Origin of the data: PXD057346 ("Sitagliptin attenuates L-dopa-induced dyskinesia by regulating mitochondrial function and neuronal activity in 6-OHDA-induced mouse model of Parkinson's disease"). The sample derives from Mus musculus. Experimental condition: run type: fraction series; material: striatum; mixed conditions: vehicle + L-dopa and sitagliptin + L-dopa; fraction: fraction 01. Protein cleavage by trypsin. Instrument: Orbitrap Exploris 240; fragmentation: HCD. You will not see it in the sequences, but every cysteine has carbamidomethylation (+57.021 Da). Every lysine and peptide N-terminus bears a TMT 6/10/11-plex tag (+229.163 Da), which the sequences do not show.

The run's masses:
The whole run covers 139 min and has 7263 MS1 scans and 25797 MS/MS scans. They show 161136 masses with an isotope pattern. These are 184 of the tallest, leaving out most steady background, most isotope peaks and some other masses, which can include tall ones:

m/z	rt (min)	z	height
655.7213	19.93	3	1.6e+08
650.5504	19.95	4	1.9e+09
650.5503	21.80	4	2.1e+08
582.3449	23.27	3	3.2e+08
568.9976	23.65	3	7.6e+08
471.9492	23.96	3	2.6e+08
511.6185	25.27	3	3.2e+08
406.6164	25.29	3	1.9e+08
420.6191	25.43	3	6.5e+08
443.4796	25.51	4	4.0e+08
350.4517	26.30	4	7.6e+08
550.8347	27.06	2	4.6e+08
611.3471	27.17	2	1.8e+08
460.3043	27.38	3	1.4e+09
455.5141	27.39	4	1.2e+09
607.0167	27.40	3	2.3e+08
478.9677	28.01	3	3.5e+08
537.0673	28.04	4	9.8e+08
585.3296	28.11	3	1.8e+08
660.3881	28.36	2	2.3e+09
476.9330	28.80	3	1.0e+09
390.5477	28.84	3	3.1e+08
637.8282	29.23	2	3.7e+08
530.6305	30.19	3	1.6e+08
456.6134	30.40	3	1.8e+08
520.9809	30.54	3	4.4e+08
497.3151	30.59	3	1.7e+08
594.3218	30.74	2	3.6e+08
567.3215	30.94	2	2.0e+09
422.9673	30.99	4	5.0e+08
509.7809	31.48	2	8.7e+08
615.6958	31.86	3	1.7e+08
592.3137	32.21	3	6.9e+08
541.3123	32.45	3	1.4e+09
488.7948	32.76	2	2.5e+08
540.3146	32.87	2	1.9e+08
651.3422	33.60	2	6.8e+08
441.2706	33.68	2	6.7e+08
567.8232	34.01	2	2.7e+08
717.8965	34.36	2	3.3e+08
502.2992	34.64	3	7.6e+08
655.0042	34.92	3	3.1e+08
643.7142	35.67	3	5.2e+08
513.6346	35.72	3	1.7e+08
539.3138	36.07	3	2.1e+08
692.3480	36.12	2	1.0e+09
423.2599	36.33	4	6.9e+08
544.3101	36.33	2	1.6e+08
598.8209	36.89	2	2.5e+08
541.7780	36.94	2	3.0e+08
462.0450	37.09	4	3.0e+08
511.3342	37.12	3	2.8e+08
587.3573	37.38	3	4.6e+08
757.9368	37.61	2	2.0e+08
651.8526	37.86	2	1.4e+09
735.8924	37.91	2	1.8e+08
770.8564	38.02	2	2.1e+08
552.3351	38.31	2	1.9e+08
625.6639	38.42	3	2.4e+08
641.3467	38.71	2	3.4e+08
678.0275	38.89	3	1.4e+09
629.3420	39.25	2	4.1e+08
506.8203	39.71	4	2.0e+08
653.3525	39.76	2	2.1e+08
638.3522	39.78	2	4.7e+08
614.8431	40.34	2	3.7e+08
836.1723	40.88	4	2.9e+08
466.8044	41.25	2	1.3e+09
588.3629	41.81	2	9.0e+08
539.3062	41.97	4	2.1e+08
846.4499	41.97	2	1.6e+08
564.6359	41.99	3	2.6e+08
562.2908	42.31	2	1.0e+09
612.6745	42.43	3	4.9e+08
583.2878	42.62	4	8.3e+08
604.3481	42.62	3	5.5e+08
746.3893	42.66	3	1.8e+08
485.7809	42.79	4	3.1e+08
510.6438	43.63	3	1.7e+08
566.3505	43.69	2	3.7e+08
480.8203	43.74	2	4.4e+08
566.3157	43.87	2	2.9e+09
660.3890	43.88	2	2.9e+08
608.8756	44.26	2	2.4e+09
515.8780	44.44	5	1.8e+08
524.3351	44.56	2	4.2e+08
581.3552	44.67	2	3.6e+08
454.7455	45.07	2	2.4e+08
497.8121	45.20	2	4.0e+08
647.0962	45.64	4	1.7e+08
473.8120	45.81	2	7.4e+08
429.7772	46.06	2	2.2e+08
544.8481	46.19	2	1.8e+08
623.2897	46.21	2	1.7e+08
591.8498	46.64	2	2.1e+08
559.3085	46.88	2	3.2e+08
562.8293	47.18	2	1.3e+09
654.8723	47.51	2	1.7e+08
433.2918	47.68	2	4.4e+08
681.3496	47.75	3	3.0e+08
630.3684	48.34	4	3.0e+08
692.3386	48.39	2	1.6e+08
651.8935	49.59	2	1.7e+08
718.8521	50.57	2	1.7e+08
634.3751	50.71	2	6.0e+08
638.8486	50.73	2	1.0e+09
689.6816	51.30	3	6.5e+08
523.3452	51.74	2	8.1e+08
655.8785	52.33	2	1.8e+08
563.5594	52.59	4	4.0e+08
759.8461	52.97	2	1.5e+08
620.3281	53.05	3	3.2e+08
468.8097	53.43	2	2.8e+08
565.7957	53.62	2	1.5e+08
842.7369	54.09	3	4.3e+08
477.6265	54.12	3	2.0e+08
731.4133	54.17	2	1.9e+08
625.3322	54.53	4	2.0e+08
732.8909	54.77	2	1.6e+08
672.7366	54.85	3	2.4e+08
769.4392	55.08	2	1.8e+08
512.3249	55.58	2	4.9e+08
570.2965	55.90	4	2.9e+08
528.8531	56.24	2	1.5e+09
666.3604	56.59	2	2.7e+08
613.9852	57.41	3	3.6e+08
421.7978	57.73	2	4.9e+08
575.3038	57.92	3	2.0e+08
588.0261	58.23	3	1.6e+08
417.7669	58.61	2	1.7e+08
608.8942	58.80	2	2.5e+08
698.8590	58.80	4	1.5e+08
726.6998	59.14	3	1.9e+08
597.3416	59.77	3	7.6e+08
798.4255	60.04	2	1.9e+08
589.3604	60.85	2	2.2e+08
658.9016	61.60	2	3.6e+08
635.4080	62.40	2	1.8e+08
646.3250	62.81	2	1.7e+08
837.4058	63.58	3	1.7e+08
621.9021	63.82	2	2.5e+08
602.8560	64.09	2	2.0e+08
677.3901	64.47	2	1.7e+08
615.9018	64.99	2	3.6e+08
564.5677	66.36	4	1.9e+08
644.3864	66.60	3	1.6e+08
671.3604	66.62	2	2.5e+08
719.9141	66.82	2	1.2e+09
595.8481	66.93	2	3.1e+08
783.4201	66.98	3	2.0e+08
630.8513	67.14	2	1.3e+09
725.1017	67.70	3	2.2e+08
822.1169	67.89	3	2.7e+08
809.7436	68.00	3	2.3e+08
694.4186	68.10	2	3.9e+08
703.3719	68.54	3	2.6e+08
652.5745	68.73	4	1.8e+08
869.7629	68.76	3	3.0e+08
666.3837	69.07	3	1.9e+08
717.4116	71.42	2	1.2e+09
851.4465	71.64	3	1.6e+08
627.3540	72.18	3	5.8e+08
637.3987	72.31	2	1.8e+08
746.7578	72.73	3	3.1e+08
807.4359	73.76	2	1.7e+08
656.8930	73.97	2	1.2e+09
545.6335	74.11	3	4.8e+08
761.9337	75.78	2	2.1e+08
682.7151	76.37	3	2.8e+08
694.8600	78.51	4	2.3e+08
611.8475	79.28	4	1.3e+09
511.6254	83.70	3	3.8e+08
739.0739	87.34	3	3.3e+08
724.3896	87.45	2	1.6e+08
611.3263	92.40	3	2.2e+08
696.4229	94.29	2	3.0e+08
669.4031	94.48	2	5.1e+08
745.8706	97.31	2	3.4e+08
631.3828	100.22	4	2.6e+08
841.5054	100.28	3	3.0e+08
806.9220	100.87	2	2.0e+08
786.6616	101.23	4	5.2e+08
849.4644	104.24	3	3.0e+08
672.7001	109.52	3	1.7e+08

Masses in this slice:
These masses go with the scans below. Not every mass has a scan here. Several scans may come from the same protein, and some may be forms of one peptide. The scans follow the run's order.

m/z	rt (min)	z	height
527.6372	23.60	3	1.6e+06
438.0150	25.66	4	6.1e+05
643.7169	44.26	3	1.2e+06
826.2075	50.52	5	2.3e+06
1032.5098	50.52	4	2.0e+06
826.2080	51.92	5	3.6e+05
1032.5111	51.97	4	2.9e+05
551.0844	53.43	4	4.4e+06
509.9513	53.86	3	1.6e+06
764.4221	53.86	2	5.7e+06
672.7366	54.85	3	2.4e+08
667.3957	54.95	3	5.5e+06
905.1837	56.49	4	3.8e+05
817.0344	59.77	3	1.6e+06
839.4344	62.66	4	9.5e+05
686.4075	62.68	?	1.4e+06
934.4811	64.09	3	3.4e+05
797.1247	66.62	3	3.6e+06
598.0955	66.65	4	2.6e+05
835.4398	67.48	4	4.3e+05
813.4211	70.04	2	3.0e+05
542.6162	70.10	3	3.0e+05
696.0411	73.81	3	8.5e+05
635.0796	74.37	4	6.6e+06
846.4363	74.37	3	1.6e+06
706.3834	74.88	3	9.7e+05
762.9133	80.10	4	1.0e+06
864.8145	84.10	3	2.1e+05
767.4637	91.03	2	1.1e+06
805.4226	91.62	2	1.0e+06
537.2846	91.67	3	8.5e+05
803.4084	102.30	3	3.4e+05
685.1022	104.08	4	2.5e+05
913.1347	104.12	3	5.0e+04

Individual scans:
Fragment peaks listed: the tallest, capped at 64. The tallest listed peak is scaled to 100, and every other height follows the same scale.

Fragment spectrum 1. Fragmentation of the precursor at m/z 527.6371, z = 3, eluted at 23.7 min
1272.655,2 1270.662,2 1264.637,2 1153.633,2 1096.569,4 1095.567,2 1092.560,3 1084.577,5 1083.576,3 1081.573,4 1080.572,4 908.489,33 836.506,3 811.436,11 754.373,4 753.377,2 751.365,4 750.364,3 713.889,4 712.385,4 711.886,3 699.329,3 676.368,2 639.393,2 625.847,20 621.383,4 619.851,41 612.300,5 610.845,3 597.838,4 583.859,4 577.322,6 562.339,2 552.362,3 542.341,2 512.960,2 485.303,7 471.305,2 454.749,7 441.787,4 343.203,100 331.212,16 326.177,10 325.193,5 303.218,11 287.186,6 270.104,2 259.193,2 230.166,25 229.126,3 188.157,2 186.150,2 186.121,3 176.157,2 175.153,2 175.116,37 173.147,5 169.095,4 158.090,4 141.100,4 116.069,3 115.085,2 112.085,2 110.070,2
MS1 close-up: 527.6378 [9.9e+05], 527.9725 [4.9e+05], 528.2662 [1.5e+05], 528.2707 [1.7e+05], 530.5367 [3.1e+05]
Interpreted peaks:
y1	175.116
y3	343.203
y6	612.300
y7	699.329
y9	1153.633
y9++	577.322
y10++	625.847
b1	331.212
b4++	441.787
b5++	485.303
b7++	562.339
b8++	619.851
y1-NH3	158.090
y2-NH3	229.126
y3-H2O	325.193
y3-NH3	326.177
b8-H2O++	610.845
a1	303.218
internal PA-CO	141.100
internal PA	169.095
internal PGD	270.104
internal PKS	542.341
internal PPK	552.362
internal PPKS	639.393
internal PKSPGD	811.436
imm(R-NH3)	112.085
whole tag	230.166
Top hit: TPPKSPGDPAR
Match confidence: 99%
Other contenders: none
From: Tubulin polymerization-promoting protein (Tppp, Q7TQD2)

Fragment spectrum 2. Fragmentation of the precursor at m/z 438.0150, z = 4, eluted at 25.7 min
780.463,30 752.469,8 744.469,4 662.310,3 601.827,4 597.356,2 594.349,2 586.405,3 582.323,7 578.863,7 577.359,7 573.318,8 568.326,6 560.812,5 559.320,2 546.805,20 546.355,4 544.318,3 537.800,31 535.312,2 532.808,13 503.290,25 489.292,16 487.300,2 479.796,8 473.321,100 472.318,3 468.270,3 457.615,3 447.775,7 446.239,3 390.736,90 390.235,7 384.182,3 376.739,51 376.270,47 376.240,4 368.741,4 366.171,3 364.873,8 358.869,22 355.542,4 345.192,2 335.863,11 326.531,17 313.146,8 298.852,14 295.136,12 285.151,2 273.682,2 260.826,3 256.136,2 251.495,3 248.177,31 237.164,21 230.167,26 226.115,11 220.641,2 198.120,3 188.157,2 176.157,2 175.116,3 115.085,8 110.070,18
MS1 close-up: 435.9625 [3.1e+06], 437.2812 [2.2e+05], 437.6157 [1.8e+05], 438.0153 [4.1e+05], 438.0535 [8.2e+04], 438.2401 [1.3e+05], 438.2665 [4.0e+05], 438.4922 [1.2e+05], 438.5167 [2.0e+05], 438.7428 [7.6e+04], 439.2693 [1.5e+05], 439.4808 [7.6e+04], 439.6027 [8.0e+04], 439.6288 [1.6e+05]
Interpreted peaks: no assignments
Top hit: unidentified

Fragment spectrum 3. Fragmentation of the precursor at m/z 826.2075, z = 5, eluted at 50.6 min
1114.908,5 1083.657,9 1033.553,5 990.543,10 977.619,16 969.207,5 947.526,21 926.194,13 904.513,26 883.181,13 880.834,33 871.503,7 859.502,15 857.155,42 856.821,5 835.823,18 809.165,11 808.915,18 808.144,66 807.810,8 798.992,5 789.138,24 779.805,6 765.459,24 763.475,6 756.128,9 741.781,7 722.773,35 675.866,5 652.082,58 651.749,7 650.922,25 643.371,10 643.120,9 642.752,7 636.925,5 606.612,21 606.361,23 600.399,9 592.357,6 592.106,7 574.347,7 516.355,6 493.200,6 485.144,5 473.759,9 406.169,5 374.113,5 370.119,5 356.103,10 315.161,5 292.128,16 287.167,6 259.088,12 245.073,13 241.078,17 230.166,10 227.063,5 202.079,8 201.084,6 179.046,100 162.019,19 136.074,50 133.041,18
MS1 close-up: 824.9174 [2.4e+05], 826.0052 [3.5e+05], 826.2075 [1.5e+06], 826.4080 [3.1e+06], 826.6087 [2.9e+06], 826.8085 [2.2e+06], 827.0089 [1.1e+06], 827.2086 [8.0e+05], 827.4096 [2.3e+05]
Interpreted peaks:
y1	179.046
y2	292.128
y4	406.169
y5	493.200
b3++	516.355
b5++	600.399
b6++	650.922
b8++	763.475
b9++	798.992
b10++	977.619
b10+++	652.082
b12++	1083.657
b12+++	722.773
b13+++	741.781
b14+++	765.459
b15+++	789.138
b16+++	808.144
b17+++	857.155
b18+++	880.834
b19+++	904.513
b20+++	947.526
b21+++	990.543
b22+++	1033.553
b24+++	1114.908
internal AE	201.084
internal SGG	202.079
internal ED-H2O	227.063
internal EE-H2O	241.078
internal ED	245.073
internal EE	259.088
internal SGGL	315.161
internal EED-H2O	356.103
internal EED	374.113
imm(C(cam))	133.041
imm(Y)	136.074
whole tag	230.166
Top hit: KKSPATPQAKPDGAAGM[Oxidation]AAEEEEDEYSGGLC
Match confidence: 99%
Other contenders: none
From: Gamma-soluble NSF attachment protein (Napg, Q9CWZ7)

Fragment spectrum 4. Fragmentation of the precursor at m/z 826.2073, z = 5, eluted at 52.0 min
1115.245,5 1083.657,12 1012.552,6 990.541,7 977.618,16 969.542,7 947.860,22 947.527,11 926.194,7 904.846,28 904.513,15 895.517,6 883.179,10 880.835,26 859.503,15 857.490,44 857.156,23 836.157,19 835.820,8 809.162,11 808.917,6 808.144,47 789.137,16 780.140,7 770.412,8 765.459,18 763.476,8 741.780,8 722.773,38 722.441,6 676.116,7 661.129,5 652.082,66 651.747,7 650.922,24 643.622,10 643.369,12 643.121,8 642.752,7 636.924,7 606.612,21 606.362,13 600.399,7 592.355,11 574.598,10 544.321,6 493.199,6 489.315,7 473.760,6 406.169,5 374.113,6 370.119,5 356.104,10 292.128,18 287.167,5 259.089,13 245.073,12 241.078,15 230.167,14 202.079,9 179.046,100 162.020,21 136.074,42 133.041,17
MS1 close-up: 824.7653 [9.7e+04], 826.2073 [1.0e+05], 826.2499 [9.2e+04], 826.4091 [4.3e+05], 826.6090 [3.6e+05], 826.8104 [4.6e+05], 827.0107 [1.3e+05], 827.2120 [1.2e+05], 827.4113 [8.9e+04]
The same precursor as scan 3. Recurring here: that scan's b18+++, b19+++, b20+++, b21+++, y1, y2, y4 and y5.
Interpreted peaks:
y1	179.046
y2	292.128
y4	406.169
y5	493.199
b5++	600.399
b6++	650.922
b8++	763.476
b10++	977.618
b10+++	652.082
b12++	1083.657
b12+++	722.773
b13+++	741.780
b14+++	765.459
b15+++	789.137
b16+++	808.144
b17+++	857.156
b18+++	880.835
b19+++	904.513
b20+++	947.527
b21+++	990.541
internal SGG	202.079
internal EE-H2O	241.078
internal ED	245.073
internal EE	259.089
internal EED-H2O	356.104
internal EED	374.113
imm(C(cam))	133.041
imm(Y)	136.074
whole tag	230.167
b17+++ 13C	857.490
b19+++ 13C	904.846
b20+++ 13C	947.860
Top hit: KKSPATPQAKPDGAAGM[Oxidation]AAEEEEDEYSGGLC
Match confidence: 99%
Other contenders: none
From: Gamma-soluble NSF attachment protein (Napg, Q9CWZ7)

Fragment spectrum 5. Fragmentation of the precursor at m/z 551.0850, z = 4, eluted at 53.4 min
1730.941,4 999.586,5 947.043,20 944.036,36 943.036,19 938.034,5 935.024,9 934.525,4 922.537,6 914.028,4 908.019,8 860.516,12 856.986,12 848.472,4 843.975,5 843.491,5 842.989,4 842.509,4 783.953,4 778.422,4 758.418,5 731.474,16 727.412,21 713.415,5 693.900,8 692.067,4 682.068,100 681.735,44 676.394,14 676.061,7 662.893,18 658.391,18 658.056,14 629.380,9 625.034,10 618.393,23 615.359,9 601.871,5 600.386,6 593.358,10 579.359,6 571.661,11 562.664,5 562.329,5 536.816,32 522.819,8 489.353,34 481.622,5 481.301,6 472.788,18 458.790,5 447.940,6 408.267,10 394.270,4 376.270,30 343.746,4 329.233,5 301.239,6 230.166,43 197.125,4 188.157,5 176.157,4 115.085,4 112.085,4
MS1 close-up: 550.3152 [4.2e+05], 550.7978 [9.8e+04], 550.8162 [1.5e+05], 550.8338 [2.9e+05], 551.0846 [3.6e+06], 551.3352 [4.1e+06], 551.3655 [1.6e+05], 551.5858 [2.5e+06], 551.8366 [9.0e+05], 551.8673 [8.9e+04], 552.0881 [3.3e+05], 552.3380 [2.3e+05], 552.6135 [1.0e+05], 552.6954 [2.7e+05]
Interpreted peaks:
y1	376.270
y2	489.353
y3	618.393
y4	731.474
y5	860.516
y8++	629.380
y9++	693.900
y10++	758.418
y11+++	625.034
b1	329.233
b2++	343.746
b3++	408.267
b4++	472.788
b5++	536.816
b6++	593.358
b7+++	447.940
b10++	856.986
b10+++	571.661
y3-H2O	600.386
y5-H2O	842.509
y5-NH3	843.491
y6-NH3	999.586
b7-NH3++	662.893
b8-NH3++	727.412
b9-NH3++	783.953
b10-NH3++	848.472
a1	301.239
imm(R-NH3)	112.085
whole tag	230.166
Top hit: VKEEQIRELELK
Match confidence: 99%
Other contenders: none
From: Macoilin (Maco1, Q7TQE6)

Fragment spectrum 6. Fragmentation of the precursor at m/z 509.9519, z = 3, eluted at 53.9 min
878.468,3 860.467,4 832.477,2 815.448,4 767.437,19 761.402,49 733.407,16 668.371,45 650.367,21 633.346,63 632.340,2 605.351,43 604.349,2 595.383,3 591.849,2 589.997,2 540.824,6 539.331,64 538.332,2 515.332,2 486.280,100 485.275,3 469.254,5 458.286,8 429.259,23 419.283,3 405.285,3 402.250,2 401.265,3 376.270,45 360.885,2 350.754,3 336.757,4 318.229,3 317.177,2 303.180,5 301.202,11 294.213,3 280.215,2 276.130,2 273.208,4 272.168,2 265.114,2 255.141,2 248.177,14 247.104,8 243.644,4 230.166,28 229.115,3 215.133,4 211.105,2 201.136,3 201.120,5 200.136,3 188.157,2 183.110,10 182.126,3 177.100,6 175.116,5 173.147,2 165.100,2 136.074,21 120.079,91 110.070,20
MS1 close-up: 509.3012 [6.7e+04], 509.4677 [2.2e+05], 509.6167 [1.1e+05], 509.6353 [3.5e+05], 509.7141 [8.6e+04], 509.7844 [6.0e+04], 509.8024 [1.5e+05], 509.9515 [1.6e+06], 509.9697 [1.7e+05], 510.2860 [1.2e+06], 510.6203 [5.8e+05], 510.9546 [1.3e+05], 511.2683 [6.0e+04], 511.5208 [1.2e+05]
Interpreted peaks:
y1	376.270
y2	539.331
y3	668.371
y4	767.437
b1	301.202
b2	429.259
b3	486.280
b4	633.346
b5	761.402
b6	860.467
y3-H2O	650.367
y5-NH3	878.468
b3-NH3	469.254
a1	273.208
a2	401.265
a3	458.286
a4	605.351
a5	733.407
a6	832.477
internal VE-CO	201.120
internal VE-H2O	211.105
internal VE	229.115
internal FQ	276.130
imm(F)	120.079
imm(Y)	136.074
whole tag	230.166
Top hit: AQGFQVEYK
Match confidence: 99%
Other contenders: none
From: Double-stranded RNA-binding protein Staufen homolog 1 (Stau1, Q9Z108)

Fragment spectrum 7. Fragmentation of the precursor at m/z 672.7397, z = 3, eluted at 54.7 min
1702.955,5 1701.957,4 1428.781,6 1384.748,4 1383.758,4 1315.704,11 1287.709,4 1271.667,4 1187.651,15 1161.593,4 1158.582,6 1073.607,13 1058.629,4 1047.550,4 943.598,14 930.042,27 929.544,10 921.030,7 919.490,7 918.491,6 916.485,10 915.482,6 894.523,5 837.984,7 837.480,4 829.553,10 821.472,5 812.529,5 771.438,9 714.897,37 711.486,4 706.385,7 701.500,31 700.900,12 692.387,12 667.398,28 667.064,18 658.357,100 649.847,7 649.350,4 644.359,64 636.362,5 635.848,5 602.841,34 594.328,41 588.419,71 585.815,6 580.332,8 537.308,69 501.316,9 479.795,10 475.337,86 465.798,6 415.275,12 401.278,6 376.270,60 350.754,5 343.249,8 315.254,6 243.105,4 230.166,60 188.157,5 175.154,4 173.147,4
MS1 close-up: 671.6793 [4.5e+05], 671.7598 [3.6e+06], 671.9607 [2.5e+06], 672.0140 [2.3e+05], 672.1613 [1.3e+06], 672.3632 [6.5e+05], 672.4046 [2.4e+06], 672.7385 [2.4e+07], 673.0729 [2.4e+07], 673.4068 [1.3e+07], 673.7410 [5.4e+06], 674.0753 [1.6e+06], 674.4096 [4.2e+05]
Interpreted peaks:
y1	376.270
y2	475.337
y3	588.419
y4	701.500
y6	943.598
y7	1058.629
y10++	837.480
b1	343.249
b2++	350.754
b3++	415.275
b4++	479.795
b5	1073.607
b5++	537.308
b6	1187.651
b6++	594.328
b7	1315.704
b7++	658.357
b8	1428.781
b8++	714.897
b9++	771.438
b6-NH3++	585.815
b7-H2O++	649.350
b7-NH3++	649.847
b8-NH3++	706.385
a1	315.254
a7	1287.709
parent-NH3+++	667.064
internal NQ	243.105
whole tag	230.166
parent-NH3+++ 13C	667.398
y10++ 13C	837.984
Top hit: IKEEDNQLIVK
Match confidence: 99%
Other contenders: none
From: CD82 antigen (Cd82, P40237)

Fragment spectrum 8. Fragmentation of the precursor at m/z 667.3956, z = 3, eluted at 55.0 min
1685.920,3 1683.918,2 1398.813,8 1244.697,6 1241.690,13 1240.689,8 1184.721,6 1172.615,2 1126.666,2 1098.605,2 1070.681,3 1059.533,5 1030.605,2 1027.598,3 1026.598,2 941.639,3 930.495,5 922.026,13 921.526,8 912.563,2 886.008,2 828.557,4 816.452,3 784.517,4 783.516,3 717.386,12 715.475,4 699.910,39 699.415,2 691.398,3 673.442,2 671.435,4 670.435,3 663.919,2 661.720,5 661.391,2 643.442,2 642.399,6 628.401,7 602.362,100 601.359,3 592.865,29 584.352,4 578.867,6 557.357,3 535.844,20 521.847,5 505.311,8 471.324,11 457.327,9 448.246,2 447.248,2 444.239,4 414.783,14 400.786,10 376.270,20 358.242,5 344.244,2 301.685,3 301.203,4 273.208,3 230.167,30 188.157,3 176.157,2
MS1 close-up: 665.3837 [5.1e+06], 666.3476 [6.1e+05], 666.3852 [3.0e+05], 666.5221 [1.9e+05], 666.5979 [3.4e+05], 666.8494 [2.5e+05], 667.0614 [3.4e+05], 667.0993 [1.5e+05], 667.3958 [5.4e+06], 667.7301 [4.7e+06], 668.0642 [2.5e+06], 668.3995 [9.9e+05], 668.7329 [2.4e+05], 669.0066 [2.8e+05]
Interpreted peaks:
y1	376.270
y2	505.311
y3	602.362
y3++	301.685
y4	717.386
y5	816.452
y6	930.495
y7	1059.533
y8	1172.615
b1	301.203
b3	715.475
b3++	358.242
b4	828.557
b4++	414.783
b5	941.639
b5++	471.324
b6	1070.681
b6++	535.844
b7	1184.721
b7++	592.865
b8++	642.399
b9	1398.813
b9++	699.910
y3-H2O	584.352
b9-NH3++	691.398
a1	273.208
parent-H2O+++	661.391
parent-NH3+++	661.720
whole tag	230.167
Top hit: AGKLIENVDPEK
Match confidence: 99%
Other contenders: none
From: Gamma-soluble NSF attachment protein (Napg, Q9CWZ7)

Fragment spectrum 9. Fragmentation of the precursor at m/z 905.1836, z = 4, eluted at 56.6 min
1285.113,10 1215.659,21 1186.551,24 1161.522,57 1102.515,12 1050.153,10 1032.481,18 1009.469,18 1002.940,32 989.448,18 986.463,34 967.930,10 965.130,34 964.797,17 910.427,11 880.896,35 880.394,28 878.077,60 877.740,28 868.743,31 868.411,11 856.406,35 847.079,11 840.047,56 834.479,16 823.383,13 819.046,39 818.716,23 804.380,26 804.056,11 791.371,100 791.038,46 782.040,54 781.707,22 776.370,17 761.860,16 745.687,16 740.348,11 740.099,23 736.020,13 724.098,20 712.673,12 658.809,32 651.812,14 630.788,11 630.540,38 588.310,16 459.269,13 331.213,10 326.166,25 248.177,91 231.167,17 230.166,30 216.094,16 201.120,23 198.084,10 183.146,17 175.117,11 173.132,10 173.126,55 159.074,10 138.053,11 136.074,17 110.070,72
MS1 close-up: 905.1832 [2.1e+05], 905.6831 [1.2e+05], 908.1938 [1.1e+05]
Interpreted peaks: no assignments
Top hit: no peptide assigned

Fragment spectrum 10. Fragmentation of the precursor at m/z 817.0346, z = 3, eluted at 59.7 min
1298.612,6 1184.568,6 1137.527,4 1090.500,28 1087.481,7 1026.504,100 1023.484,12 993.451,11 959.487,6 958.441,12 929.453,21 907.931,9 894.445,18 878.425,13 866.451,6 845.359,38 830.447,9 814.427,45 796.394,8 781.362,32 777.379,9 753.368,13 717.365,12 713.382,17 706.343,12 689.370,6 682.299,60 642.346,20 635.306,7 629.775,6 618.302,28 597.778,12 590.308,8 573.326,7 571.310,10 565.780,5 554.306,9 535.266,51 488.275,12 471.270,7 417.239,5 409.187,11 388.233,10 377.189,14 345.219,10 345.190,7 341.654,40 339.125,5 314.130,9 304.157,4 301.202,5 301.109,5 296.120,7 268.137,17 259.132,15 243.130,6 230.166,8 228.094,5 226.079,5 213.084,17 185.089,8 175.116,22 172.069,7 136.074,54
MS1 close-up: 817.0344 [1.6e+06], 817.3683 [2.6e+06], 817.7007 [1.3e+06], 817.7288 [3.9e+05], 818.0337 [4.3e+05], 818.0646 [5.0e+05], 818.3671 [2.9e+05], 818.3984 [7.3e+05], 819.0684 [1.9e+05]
Interpreted peaks:
y1	175.116
y2	304.157
y3	417.239
y4	488.275
y5	635.306
y6	706.343
y7	777.379
y8	878.425
y9	993.451
y10	1090.500
b1	301.202
b2	388.233
b4	682.299
b5	845.359
b6	958.441
b7	1087.481
y5-CH4SO	571.310
y6-CH4SO	642.346
y7-CH4SO	713.382
y8-CH4SO	814.427
y9-CH4SO	929.453
y10-CH4SO	1026.504
y12-CH4SO	1184.568
y13-CH4SO	1298.612
internal TPD-H2O	296.120
internal ENG	301.109
internal TPD	314.130
imm(Y)	136.074
whole tag	230.166
Top hit: ASMM[Dioxidation]YLENGTPDTAAM[Oxidation]ALER
Match confidence: 55%
Other contenders: ASM[Dioxidation]MYLENGTPDTAAM[Oxidation]ALER [35%]
From: Gamma-soluble NSF attachment protein (Napg, Q9CWZ7)

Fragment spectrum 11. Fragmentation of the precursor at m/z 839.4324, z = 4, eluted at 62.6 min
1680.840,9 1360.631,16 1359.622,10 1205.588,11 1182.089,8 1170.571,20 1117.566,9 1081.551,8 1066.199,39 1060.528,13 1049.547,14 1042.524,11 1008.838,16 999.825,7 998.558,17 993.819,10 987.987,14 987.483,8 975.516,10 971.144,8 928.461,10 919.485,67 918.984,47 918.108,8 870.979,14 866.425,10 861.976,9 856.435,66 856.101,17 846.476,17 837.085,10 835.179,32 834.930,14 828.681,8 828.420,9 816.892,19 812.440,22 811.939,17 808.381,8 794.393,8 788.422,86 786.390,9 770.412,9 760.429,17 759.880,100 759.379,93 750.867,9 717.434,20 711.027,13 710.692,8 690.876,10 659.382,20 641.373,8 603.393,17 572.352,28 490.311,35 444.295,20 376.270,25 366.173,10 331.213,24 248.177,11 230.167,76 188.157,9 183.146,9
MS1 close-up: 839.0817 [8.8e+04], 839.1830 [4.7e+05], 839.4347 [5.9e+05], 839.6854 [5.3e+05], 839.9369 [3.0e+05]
Interpreted peaks:
y1	376.270
y2	490.311
y3	603.393
y4	717.434
y5	846.476
y6	975.516
y11++	759.379
y12++	816.892
y13++	866.425
y15++	987.483
y16+++	710.692
y20+++	856.101
b1	331.213
b2	444.295
b3	572.352
b4	659.382
b5	788.422
b7	998.558
b10++	690.876
b12++	811.939
b14++	918.984
y11-NH3++	750.867
y12-NH3++	808.381
b4-H2O	641.373
b5-H2O	770.412
b17-NH3++	1081.551
a5	760.429
parent-NH3++++	834.930
whole tag	230.167
y16+++ 13C	711.027
y11++ 13C	759.880
b12++ 13C	812.440
parent-NH3++++ 13C	835.179
y20+++ 13C	856.435
b14++ 13C	919.485
y15++ 13C	987.987
Top hit: TLQSEPLPERLEVN[Deamidated]GREAEEENLNK picked at isotope +1
Match confidence: 90%
Other contenders: none
From: Double-stranded RNA-binding protein Staufen homolog 1 (Stau1, Q9Z108)

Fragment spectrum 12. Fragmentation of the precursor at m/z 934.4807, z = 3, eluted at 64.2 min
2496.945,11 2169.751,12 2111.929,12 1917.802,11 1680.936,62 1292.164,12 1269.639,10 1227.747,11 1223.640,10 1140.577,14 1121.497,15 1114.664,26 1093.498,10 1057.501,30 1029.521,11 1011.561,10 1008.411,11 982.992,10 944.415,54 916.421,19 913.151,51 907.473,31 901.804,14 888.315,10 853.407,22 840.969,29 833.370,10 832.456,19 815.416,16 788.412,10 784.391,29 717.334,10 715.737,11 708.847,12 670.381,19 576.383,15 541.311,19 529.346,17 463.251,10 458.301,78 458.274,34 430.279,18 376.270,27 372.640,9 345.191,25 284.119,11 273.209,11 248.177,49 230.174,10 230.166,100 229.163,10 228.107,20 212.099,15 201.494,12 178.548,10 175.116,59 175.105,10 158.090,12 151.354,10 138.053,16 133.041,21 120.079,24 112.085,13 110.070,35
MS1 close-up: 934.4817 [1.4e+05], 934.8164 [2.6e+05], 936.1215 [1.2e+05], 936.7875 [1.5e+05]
Interpreted peaks:
y1	175.116
y4	458.301
y6	670.381
y8	1114.664
y9	1227.747
y13	1680.936
y13++	840.969
b1	345.191
b2	458.274
b6	1008.411
b7	1121.497
y1-NH3	158.090
y13-NH3++	832.456
b3-CH4SO	541.311
b5-CH4SO	784.391
b6-CH4SO	944.415
b7-CH4SO	1057.501
a2	430.279
a7	1093.498
parent-CH4SO+++	913.151
internal PDA	284.119
imm(R-NH3)	112.085
imm(C(cam))	133.041
whole tag	230.166
Top hit: DLM[Oxidation]ENCIPNNQLSKPDALVR
Match confidence: 90%
Other contenders: none
From: Macoilin (Maco1, Q7TQE6)

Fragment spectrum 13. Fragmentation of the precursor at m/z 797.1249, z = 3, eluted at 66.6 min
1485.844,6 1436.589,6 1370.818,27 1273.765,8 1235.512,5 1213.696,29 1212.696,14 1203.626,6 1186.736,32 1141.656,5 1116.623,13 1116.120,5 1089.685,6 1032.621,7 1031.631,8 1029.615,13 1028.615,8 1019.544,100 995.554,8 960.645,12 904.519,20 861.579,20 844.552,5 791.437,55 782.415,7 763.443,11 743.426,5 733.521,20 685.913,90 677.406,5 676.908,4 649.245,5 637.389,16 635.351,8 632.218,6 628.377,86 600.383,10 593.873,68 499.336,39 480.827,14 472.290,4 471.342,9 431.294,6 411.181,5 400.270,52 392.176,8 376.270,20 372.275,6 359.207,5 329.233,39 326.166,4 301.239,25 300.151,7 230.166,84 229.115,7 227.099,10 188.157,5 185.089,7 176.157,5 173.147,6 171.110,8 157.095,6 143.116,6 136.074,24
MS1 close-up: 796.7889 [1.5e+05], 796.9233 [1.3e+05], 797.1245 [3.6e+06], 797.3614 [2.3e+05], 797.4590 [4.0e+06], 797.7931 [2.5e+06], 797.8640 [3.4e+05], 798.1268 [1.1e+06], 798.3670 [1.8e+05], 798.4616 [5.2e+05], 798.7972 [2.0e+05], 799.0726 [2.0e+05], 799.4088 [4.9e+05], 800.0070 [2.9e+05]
Interpreted peaks:
y1	376.270
y2	733.521
y3	861.579
y3++	431.294
y4	960.645
y4++	480.827
y5	1089.685
y6	1186.736
y6++	593.873
y7	1273.765
y7++	637.389
y8	1370.818
y8++	685.913
y9	1485.844
y9++	743.426
y13++	995.554
b1	329.233
b2	400.270
b3	499.336
b4	628.377
b5	791.437
b6	904.519
b7	1019.544
b9	1203.626
y3-NH3	844.552
y8-H2O++	676.908
y8-NH3++	677.406
a1	301.239
a2	372.275
a3	471.342
a4	600.383
a5	763.443
internal AV-CO	143.116
internal PS-CO	157.095
internal AV	171.110
internal PS	185.089
internal PE	227.099
internal VE	229.115
internal AVE	300.151
internal LDP	326.166
internal VEY	392.176
internal PSPE	411.181
imm(Y)	136.074
whole tag	230.166
Top hit: VAVEYLDPSPEVQKK
Match confidence: 99%
Other contenders: none
From: Mitotic checkpoint protein BUB3 (Bub3, Q9WVA3)

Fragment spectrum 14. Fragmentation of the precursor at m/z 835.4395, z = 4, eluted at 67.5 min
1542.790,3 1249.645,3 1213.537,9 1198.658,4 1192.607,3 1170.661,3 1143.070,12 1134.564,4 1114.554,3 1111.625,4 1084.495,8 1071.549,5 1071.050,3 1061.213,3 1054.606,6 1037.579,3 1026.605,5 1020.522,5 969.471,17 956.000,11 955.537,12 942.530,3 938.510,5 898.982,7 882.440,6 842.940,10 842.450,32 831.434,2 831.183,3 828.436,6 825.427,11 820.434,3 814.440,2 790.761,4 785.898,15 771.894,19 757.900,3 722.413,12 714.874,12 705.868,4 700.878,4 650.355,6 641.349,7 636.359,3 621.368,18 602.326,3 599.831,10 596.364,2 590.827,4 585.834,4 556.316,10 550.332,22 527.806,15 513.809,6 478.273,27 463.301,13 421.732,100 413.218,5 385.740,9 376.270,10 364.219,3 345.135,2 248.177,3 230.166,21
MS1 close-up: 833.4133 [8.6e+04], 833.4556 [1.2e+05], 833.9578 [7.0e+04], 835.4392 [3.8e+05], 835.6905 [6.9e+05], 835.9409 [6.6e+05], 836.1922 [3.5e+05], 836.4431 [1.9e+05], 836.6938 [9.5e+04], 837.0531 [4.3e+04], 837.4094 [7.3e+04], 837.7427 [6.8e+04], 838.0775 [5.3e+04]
Interpreted peaks:
y1	376.270
y2	463.301
y3	550.332
y4	621.368
y5	722.413
y6	882.440
y7	969.471
y8	1084.495
y9	1213.537
y10++	785.898
y12++	898.982
y13++	956.000
y14++	1020.522
y15++	1071.050
y16++	1114.554
y17++	1143.070
y18++	1192.607
b4++	364.219
b5	842.450
b5++	421.732
b6	955.537
b6++	478.273
b7	1054.606
b7++	527.806
b8	1111.625
b8++	556.316
b9	1198.658
b9++	599.831
b10++	650.355
b11++	714.874
b12	1542.790
b12++	771.894
b13++	828.436
b17+++	790.761
y17-NH3++	1134.564
b3-NH3	596.364
b5-NH3	825.427
b5-NH3++	413.218
b6-NH3	938.510
b7-NH3	1037.579
b9-H2O++	590.827
b10-H2O++	641.349
b11-H2O++	705.868
a7	1026.605
a9	1170.661
parent-NH3++++	831.183
internal TEN	345.135
internal KED	602.326
whole tag	230.166
parent-NH3++++ 13C	831.434
y15++ 13C	1071.549
Top hit: RLNNDLVGSTENLLKEDSCTASSK
Match confidence: 99%
Other contenders: none
From: Macoilin (Maco1, Q7TQE6)

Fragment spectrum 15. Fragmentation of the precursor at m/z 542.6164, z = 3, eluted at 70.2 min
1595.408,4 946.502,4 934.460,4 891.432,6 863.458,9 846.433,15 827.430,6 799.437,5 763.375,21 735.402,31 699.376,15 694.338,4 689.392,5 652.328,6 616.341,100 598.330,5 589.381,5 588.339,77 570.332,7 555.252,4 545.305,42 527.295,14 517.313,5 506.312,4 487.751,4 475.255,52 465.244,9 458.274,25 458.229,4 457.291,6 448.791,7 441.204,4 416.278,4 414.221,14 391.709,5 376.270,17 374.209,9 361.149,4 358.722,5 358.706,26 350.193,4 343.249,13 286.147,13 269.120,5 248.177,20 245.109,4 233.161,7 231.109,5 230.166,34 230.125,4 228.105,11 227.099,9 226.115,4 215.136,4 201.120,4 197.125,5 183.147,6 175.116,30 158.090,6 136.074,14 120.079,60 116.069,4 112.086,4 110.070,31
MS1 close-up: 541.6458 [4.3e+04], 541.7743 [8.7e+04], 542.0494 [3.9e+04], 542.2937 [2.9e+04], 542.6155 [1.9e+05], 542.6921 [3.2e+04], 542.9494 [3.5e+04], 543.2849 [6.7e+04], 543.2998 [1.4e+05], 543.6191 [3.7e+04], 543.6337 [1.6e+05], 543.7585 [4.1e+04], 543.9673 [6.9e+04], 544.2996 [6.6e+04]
Interpreted peaks:
y1	175.116
y3	374.209
y4	475.255
y5	588.339
y6	735.402
y7	863.458
b1	343.249
b2	458.274
b3	545.305
b4	616.341
b5	763.375
b6	891.432
y1-NH3	158.090
y2-NH3	286.147
y4-NH3	458.229
y5-H2O	570.332
y7-NH3	846.433
y8-CH4SO	946.502
b3-H2O	527.295
b4-H2O	598.330
b5-CH4SO	699.376
b6-CH4SO	827.430
a3	517.313
internal LT-H2O	197.125
internal LT	215.136
imm(R-NH3)	112.086
imm(F)	120.079
whole tag	230.166
Top hit: LDSAM[Oxidation]QFLTAQR
Match confidence: 99%
Other contenders: none
From: Protoporphyrinogen oxidase (Ppox, P51175)

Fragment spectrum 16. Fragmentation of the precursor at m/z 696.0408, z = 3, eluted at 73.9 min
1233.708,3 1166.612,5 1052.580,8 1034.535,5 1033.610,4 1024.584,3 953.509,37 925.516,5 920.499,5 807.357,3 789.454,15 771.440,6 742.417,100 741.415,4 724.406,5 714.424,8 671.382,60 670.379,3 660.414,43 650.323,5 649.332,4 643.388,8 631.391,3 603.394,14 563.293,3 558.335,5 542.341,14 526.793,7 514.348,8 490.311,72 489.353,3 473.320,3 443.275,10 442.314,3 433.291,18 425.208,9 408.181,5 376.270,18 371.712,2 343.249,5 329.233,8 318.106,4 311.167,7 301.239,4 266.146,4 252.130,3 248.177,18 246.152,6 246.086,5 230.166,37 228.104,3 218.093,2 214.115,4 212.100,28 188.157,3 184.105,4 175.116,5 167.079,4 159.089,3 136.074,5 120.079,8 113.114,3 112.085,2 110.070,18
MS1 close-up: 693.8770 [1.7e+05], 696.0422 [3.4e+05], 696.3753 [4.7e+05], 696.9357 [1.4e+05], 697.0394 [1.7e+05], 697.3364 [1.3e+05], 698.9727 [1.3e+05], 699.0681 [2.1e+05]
Interpreted peaks:
y1	376.270
y2	433.291
y3	490.311
y4	603.394
y5	660.414
y6	789.454
y7	920.499
y8	1034.535
b1	329.233
b2	443.275
b3	542.341
b4	671.382
b5	742.417
b7	953.509
b8	1052.580
b9	1166.612
y5-NH3	643.388
y6-H2O	771.440
b5-H2O	724.406
a1	301.239
a3	514.348
a5	714.424
a7	925.516
a8	1024.584
internal PN-CO	184.105
internal PN	212.100
internal NV	214.115
internal NM-CO	218.093
internal NM	246.086
internal PNV	311.167
internal MEG	318.106
internal PNVN	425.208
whole tag	230.166
Top hit: VNVEAPNVNMEGLGGK
Match confidence: 99%
Other contenders: none
From: AHNAK nucleoprotein (Ahnak, E9Q616)

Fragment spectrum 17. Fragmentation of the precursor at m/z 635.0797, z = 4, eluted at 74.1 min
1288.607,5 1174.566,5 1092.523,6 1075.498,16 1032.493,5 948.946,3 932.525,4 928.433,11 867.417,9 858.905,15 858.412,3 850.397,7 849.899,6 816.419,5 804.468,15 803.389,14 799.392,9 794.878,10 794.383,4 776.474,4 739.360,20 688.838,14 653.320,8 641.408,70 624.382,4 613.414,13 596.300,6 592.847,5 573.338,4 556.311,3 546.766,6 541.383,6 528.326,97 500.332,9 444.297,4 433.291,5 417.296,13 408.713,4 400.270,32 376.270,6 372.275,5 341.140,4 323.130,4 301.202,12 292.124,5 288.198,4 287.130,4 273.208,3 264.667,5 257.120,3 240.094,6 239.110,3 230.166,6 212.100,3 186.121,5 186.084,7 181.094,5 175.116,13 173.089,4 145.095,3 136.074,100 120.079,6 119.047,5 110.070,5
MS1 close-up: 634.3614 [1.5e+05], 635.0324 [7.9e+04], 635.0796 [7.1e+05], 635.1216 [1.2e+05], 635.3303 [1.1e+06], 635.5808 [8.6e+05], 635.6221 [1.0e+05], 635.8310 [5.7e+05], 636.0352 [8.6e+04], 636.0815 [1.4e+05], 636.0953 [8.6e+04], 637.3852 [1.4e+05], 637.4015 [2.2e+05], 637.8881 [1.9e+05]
Interpreted peaks:
y1	175.116
y2	288.198
y3	444.297
y4	573.338
y6	816.419
y6++	408.713
y8	1092.523
y8++	546.766
y9++	596.300
y10++	653.320
y11++	688.838
y12++	739.360
y13++	803.389
y14++	867.417
y15++	948.946
b1	301.202
b2	400.270
b3	528.326
b4	641.408
b5	804.468
b6	932.525
y4-NH3	556.311
y6-NH3	799.392
y7-NH3	928.433
y8-NH3	1075.498
y9-NH3	1174.566
y10-NH3	1288.607
y13-H2O++	794.383
y13-NH3++	794.878
y14-H2O++	858.412
y14-NH3++	858.905
b4-NH3	624.382
a1	273.208
a2	372.275
a3	500.332
a4	613.414
a5	776.474
internal TA-CO	145.095
internal TA	173.089
internal AN	186.084
internal QQ	257.120
internal TAN	287.130
internal YQ	292.124
imm(F)	120.079
imm(Y)	136.074
whole tag	230.166
Top hit: AVQLYQQTANVFENEERLR
Match confidence: 99%
Other contenders: none
From: Gamma-soluble NSF attachment protein (Napg, Q9CWZ7)

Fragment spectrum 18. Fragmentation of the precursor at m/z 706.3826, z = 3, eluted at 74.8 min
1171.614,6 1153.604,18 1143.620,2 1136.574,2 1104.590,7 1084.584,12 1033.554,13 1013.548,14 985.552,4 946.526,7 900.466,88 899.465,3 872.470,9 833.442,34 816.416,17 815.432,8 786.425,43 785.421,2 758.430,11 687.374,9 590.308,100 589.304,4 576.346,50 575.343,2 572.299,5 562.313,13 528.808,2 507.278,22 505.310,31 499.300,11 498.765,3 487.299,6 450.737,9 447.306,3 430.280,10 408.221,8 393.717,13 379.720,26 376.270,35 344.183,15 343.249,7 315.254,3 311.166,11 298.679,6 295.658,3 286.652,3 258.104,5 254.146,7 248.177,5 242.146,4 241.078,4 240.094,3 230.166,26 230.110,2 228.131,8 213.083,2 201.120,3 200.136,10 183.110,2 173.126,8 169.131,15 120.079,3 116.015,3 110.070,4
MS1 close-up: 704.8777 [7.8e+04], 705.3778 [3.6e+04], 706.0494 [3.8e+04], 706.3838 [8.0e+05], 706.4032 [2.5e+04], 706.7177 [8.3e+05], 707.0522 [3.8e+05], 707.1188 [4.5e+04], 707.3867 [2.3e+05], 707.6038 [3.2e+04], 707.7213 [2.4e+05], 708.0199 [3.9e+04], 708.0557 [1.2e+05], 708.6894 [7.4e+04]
Interpreted peaks:
y1	376.270
y2	505.310
y3	576.346
y5	833.442
y6	946.526
y7	1033.554
y8	1104.590
b1	343.249
b2	430.280
b3	590.308
b5	786.425
b6	900.466
b7	1013.548
b8	1084.584
b9	1171.614
y2-H2O	487.299
y4-H2O	687.374
y5-H2O	815.432
y5-NH3	816.416
y5-H2O++	408.221
b3-H2O	572.299
b9-H2O	1153.604
a1	315.254
a3	562.313
a5	758.430
a6	872.470
a7	985.552
a9	1143.620
internal SI-CO	173.126
internal SI-H2O	183.110
internal NI-CO	200.136
internal SI	201.120
internal NI	228.131
internal QE-CO	230.110
internal QE-H2O	240.094
internal IQ	242.146
internal QE	258.104
internal PVN	311.166
whole tag	230.166
Top hit: ISCPVNIASIQEAEK
Match confidence: 99%
Other contenders: none
From: Thioredoxin domain-containing protein 16 (Txndc16, Q7TN22)

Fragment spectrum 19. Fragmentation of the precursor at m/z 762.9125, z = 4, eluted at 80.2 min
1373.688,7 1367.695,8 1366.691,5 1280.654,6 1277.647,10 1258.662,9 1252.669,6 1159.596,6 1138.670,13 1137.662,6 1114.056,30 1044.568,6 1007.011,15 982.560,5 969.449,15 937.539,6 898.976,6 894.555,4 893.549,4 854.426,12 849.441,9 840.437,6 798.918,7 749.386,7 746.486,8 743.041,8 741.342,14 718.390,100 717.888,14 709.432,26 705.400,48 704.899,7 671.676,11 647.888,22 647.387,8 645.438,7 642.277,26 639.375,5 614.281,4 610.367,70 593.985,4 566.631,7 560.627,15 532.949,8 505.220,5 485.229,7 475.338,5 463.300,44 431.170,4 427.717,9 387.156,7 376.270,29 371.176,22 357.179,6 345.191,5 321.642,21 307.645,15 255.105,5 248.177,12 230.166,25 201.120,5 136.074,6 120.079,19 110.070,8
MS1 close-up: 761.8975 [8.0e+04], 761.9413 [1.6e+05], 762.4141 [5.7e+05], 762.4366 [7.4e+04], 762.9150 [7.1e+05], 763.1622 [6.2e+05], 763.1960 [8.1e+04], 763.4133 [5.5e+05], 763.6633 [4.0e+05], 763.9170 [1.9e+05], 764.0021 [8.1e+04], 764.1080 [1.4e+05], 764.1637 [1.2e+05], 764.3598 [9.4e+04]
Interpreted peaks:
y1	376.270
y2	463.300
y3	610.367
y4	709.432
y6	937.539
y9	1252.669
b1	345.191
b2	505.220
b3	642.277
b3++	321.642
b4	741.342
b4++	371.176
b5	854.426
b5++	427.717
b6	969.449
b6++	485.229
b9++	749.386
b10++	798.918
b10+++	532.949
b11++	849.441
b11+++	566.631
b12++	898.976
b14++	1007.011
b14+++	671.676
b16++	1114.056
b16+++	743.041
y11-H2O++	717.888
y11-NH3++	718.390
b8-NH3	1366.691
b11-H2O++	840.437
a3	614.281
internal VT	201.120
internal TDVD	431.170
imm(H)	110.070
imm(F)	120.079
whole tag	230.166
b8-NH3 13C	1367.695
Top hit: DCHVIDGKNVTVTDVDIVFSK
Match confidence: 99%
Other contenders: none
From: Tubulin polymerization-promoting protein (Tppp, Q7TQD2)

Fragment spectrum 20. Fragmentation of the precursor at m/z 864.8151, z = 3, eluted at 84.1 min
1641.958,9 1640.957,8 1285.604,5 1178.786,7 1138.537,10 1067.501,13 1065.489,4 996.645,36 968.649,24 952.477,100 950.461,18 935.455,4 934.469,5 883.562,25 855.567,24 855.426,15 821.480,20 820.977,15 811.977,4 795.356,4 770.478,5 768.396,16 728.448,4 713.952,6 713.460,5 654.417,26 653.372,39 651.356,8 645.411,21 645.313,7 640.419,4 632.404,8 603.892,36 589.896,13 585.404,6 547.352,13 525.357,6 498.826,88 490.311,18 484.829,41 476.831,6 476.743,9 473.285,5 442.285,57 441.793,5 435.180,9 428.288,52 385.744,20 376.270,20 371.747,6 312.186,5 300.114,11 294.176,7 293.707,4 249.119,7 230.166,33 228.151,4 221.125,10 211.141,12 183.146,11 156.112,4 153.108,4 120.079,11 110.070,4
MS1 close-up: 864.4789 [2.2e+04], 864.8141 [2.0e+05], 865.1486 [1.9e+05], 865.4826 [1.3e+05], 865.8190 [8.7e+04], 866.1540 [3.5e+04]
Interpreted peaks: no assignments
Top hit: not identified

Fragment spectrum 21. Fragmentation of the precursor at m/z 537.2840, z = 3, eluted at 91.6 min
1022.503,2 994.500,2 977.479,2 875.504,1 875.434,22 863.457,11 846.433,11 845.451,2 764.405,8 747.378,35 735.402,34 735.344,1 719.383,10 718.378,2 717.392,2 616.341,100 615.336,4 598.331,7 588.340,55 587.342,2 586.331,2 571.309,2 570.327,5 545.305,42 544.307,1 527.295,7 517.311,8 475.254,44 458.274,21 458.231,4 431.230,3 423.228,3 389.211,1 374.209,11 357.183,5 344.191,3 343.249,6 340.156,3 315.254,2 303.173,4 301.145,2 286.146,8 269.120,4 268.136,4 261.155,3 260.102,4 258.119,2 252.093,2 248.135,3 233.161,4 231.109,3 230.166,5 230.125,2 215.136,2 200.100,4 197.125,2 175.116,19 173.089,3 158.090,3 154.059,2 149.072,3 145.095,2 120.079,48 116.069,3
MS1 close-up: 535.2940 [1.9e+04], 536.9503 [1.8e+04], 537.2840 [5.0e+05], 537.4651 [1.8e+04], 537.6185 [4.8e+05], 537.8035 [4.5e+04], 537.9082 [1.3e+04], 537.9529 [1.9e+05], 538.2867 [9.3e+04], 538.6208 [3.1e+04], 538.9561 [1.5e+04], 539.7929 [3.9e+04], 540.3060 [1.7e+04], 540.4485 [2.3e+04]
Relative to scan 15, the neutral mass is about 16.00 Da lighter. The peaks in common include scan 15's b3, b4, y1, y3, y4, y5, y6 and y7. Moved by the same mass: scan 15's b5 to 747.378, b6 to 875.434.
Interpreted peaks:
y1	175.116
y2	303.173
y3	374.209
y4	475.254
y5	588.340
y6	735.402
y7	863.457
y8	994.500
b1	343.249
b2	458.274
b3	545.305
b4	616.341
b5	747.378
b6	875.434
b7	1022.503
y1-NH3	158.090
y2-NH3	286.146
y3-NH3	357.183
y4-NH3	458.231
y5-H2O	570.327
y5-NH3	571.309
y6-H2O	717.392
y6-NH3	718.378
y7-H2O	845.451
y7-NH3	846.433
y7-H2O++	423.228
y8-NH3	977.479
b3-H2O	527.295
b4-H2O	598.331
a1	315.254
a3	517.311
a5	719.383
internal TA-CO	145.095
internal TA	173.089
internal LT-H2O	197.125
internal AQ	200.100
internal LT	215.136
internal FL-CO	233.161
internal MQ	260.102
internal FL	261.155
internal TAQ	301.145
internal QFL	389.211
imm(F)	120.079
whole tag	230.166
Top hit: LDSAMQFLTAQR
Match confidence: 99%
Other contenders: none
From: Protoporphyrinogen oxidase (Ppox, P51175)

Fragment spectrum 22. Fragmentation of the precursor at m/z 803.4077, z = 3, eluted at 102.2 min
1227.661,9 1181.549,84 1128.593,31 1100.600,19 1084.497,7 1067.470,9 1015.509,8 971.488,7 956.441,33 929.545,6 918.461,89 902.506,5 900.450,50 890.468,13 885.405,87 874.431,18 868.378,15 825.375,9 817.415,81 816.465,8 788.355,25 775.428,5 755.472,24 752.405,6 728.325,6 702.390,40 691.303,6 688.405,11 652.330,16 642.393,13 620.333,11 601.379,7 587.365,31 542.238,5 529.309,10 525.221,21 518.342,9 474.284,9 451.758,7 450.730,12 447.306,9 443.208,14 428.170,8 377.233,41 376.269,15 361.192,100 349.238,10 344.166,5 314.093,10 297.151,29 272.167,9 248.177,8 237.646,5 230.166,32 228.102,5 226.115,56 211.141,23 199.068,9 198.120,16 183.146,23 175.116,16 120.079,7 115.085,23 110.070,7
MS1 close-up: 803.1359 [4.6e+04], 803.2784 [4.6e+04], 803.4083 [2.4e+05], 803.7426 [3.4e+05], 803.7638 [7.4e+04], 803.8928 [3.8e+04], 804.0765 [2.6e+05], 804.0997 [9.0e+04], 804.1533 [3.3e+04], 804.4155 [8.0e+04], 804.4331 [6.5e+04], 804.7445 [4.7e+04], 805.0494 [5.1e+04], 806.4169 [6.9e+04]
Interpreted peaks:
y1	175.116
y2	361.192
y5	691.303
y6	788.355
y7	885.405
y7++	443.208
y8	956.441
y9	1084.497
y10	1181.549
b1	377.233
b2	474.284
b3	587.365
b4	702.390
b5	817.415
b6	918.461
b7	1015.509
b8	1128.593
b9	1227.661
y2-NH3	344.166
y7-NH3	868.378
y9-NH3	1067.470
b6-H2O	900.450
a1	349.238
a6	890.468
a8	1100.600
internal PI-CO	183.146
internal PQ-CO	198.120
internal PI	211.141
internal PQ	226.115
internal PQA	297.151
internal PNTD	428.170
internal PPNTD	525.221
internal PIDDT	542.238
imm(F)	120.079
whole tag	230.166
Top hit: FPIDDTPLVPQAPPNTDWR
Match confidence: 99%
Other contenders: none
From: Protocadherin gamma A9 (Pcdhga9, Q91XX9)

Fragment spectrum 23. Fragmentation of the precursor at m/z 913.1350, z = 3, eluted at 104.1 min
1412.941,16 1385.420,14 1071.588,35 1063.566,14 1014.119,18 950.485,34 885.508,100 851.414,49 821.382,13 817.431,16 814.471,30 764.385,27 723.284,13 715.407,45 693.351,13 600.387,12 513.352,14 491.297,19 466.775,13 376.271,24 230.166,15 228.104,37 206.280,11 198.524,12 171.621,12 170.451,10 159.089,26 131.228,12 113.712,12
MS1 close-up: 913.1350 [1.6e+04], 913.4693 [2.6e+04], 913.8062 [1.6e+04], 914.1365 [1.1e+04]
Interpreted peaks:
y1	376.271
y2	491.297
y4	693.351
y5	764.385
y6	851.414
y7	950.485
y8	1063.566
b3	513.352
b4	600.387
b5	715.407
b6	814.471
b7	885.508
b8	1071.588
imm(W)	159.089
whole tag	230.166
Top hit: LGISDVAWSSDSNLLVSASDDK
Match confidence: 99%
Other contenders: none
From: WD repeat-containing protein 5 (Wdr5, P61965)

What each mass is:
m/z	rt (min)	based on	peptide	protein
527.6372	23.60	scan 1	TPPKSPGDPAR	Tppp
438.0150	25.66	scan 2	unknown	-
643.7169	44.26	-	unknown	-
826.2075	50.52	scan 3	KKSPATPQAKPDGAAGM[Oxidation]AAEEEEDEYSGGLC	Napg
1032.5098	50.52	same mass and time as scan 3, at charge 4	KKSPATPQAKPDGAAGM[Oxidation]AAEEEEDEYSGGLC	Napg
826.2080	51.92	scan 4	KKSPATPQAKPDGAAGM[Oxidation]AAEEEEDEYSGGLC	Napg
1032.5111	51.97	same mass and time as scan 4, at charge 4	KKSPATPQAKPDGAAGM[Oxidation]AAEEEEDEYSGGLC	Napg
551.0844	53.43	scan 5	VKEEQIRELELK	Maco1
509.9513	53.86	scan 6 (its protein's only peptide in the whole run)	AQGFQVEYK	Stau1 (rests on one peptide)
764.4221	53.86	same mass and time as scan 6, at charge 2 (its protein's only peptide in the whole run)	AQGFQVEYK	Stau1 (rests on one peptide)
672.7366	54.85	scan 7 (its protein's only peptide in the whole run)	IKEEDNQLIVK	Cd82 (rests on one peptide)
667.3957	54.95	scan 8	AGKLIENVDPEK	Napg
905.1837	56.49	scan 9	unknown	-
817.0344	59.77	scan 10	ASMM[Dioxidation]YLENGTPDTAAM[Oxidation]ALER (site uncertain)	Napg
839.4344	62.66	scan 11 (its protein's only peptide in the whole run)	TLQSEPLPERLEVN[Deamidated]GREAEEENLNK picked at isotope +1	Stau1 (rests on one peptide)
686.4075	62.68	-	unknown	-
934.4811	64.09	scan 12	DLM[Oxidation]ENCIPNNQLSKPDALVR	Maco1
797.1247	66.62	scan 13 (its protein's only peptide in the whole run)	VAVEYLDPSPEVQKK	Bub3 (rests on one peptide)
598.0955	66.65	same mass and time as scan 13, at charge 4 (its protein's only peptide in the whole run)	VAVEYLDPSPEVQKK	Bub3 (rests on one peptide)
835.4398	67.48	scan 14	RLNNDLVGSTENLLKEDSCTASSK	Maco1
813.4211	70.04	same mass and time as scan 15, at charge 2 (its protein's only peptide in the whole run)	LDSAM[Oxidation]QFLTAQR	Ppox (rests on one peptide)
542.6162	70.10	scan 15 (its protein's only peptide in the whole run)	LDSAM[Oxidation]QFLTAQR	Ppox (rests on one peptide)
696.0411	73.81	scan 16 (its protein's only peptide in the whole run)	VNVEAPNVNMEGLGGK	Ahnak (rests on one peptide)
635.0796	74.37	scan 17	AVQLYQQTANVFENEERLR	Napg
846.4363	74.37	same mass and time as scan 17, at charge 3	AVQLYQQTANVFENEERLR	Napg
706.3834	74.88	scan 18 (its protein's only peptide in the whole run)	ISCPVNIASIQEAEK	Txndc16 (rests on one peptide)
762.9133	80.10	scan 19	DCHVIDGKNVTVTDVDIVFSK	Tppp
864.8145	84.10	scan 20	unknown	-
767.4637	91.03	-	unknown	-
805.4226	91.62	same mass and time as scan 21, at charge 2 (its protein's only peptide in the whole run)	LDSAMQFLTAQR	Ppox (rests on one peptide)
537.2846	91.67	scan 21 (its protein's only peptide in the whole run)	LDSAMQFLTAQR	Ppox (rests on one peptide)
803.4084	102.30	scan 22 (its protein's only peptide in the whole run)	FPIDDTPLVPQAPPNTDWR	Pcdhga9 (rests on one peptide)
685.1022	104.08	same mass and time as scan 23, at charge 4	LGISDVAWSSDSNLLVSASDDK	Wdr5
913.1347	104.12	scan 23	LGISDVAWSSDSNLLVSASDDK	Wdr5

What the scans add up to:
- Scans 1 and 19: 2 peptides of Tubulin polymerization-promoting protein (Tppp, Q7TQD2). These scans cover residues 15-25 and 81-101 of its 218 residues.
- Scans 3, 4, 8, 10 and 17: 4 peptides of Gamma-soluble NSF attachment protein (Napg, Q9CWZ7). These scans cover residues 101-151 and 282-312 of its 312 residues.
- Scans 5, 12 and 14: 3 peptides of Macoilin (Maco1, Q7TQE6). These scans cover residues 297-320, 366-385 and 526-537 of its 664 residues.
- Scans 6 and 11: 2 peptides of Double-stranded RNA-binding protein Staufen homolog 1 (Stau1, Q9Z108). These scans cover residues 71-95 and 409-417 of its 487 residues.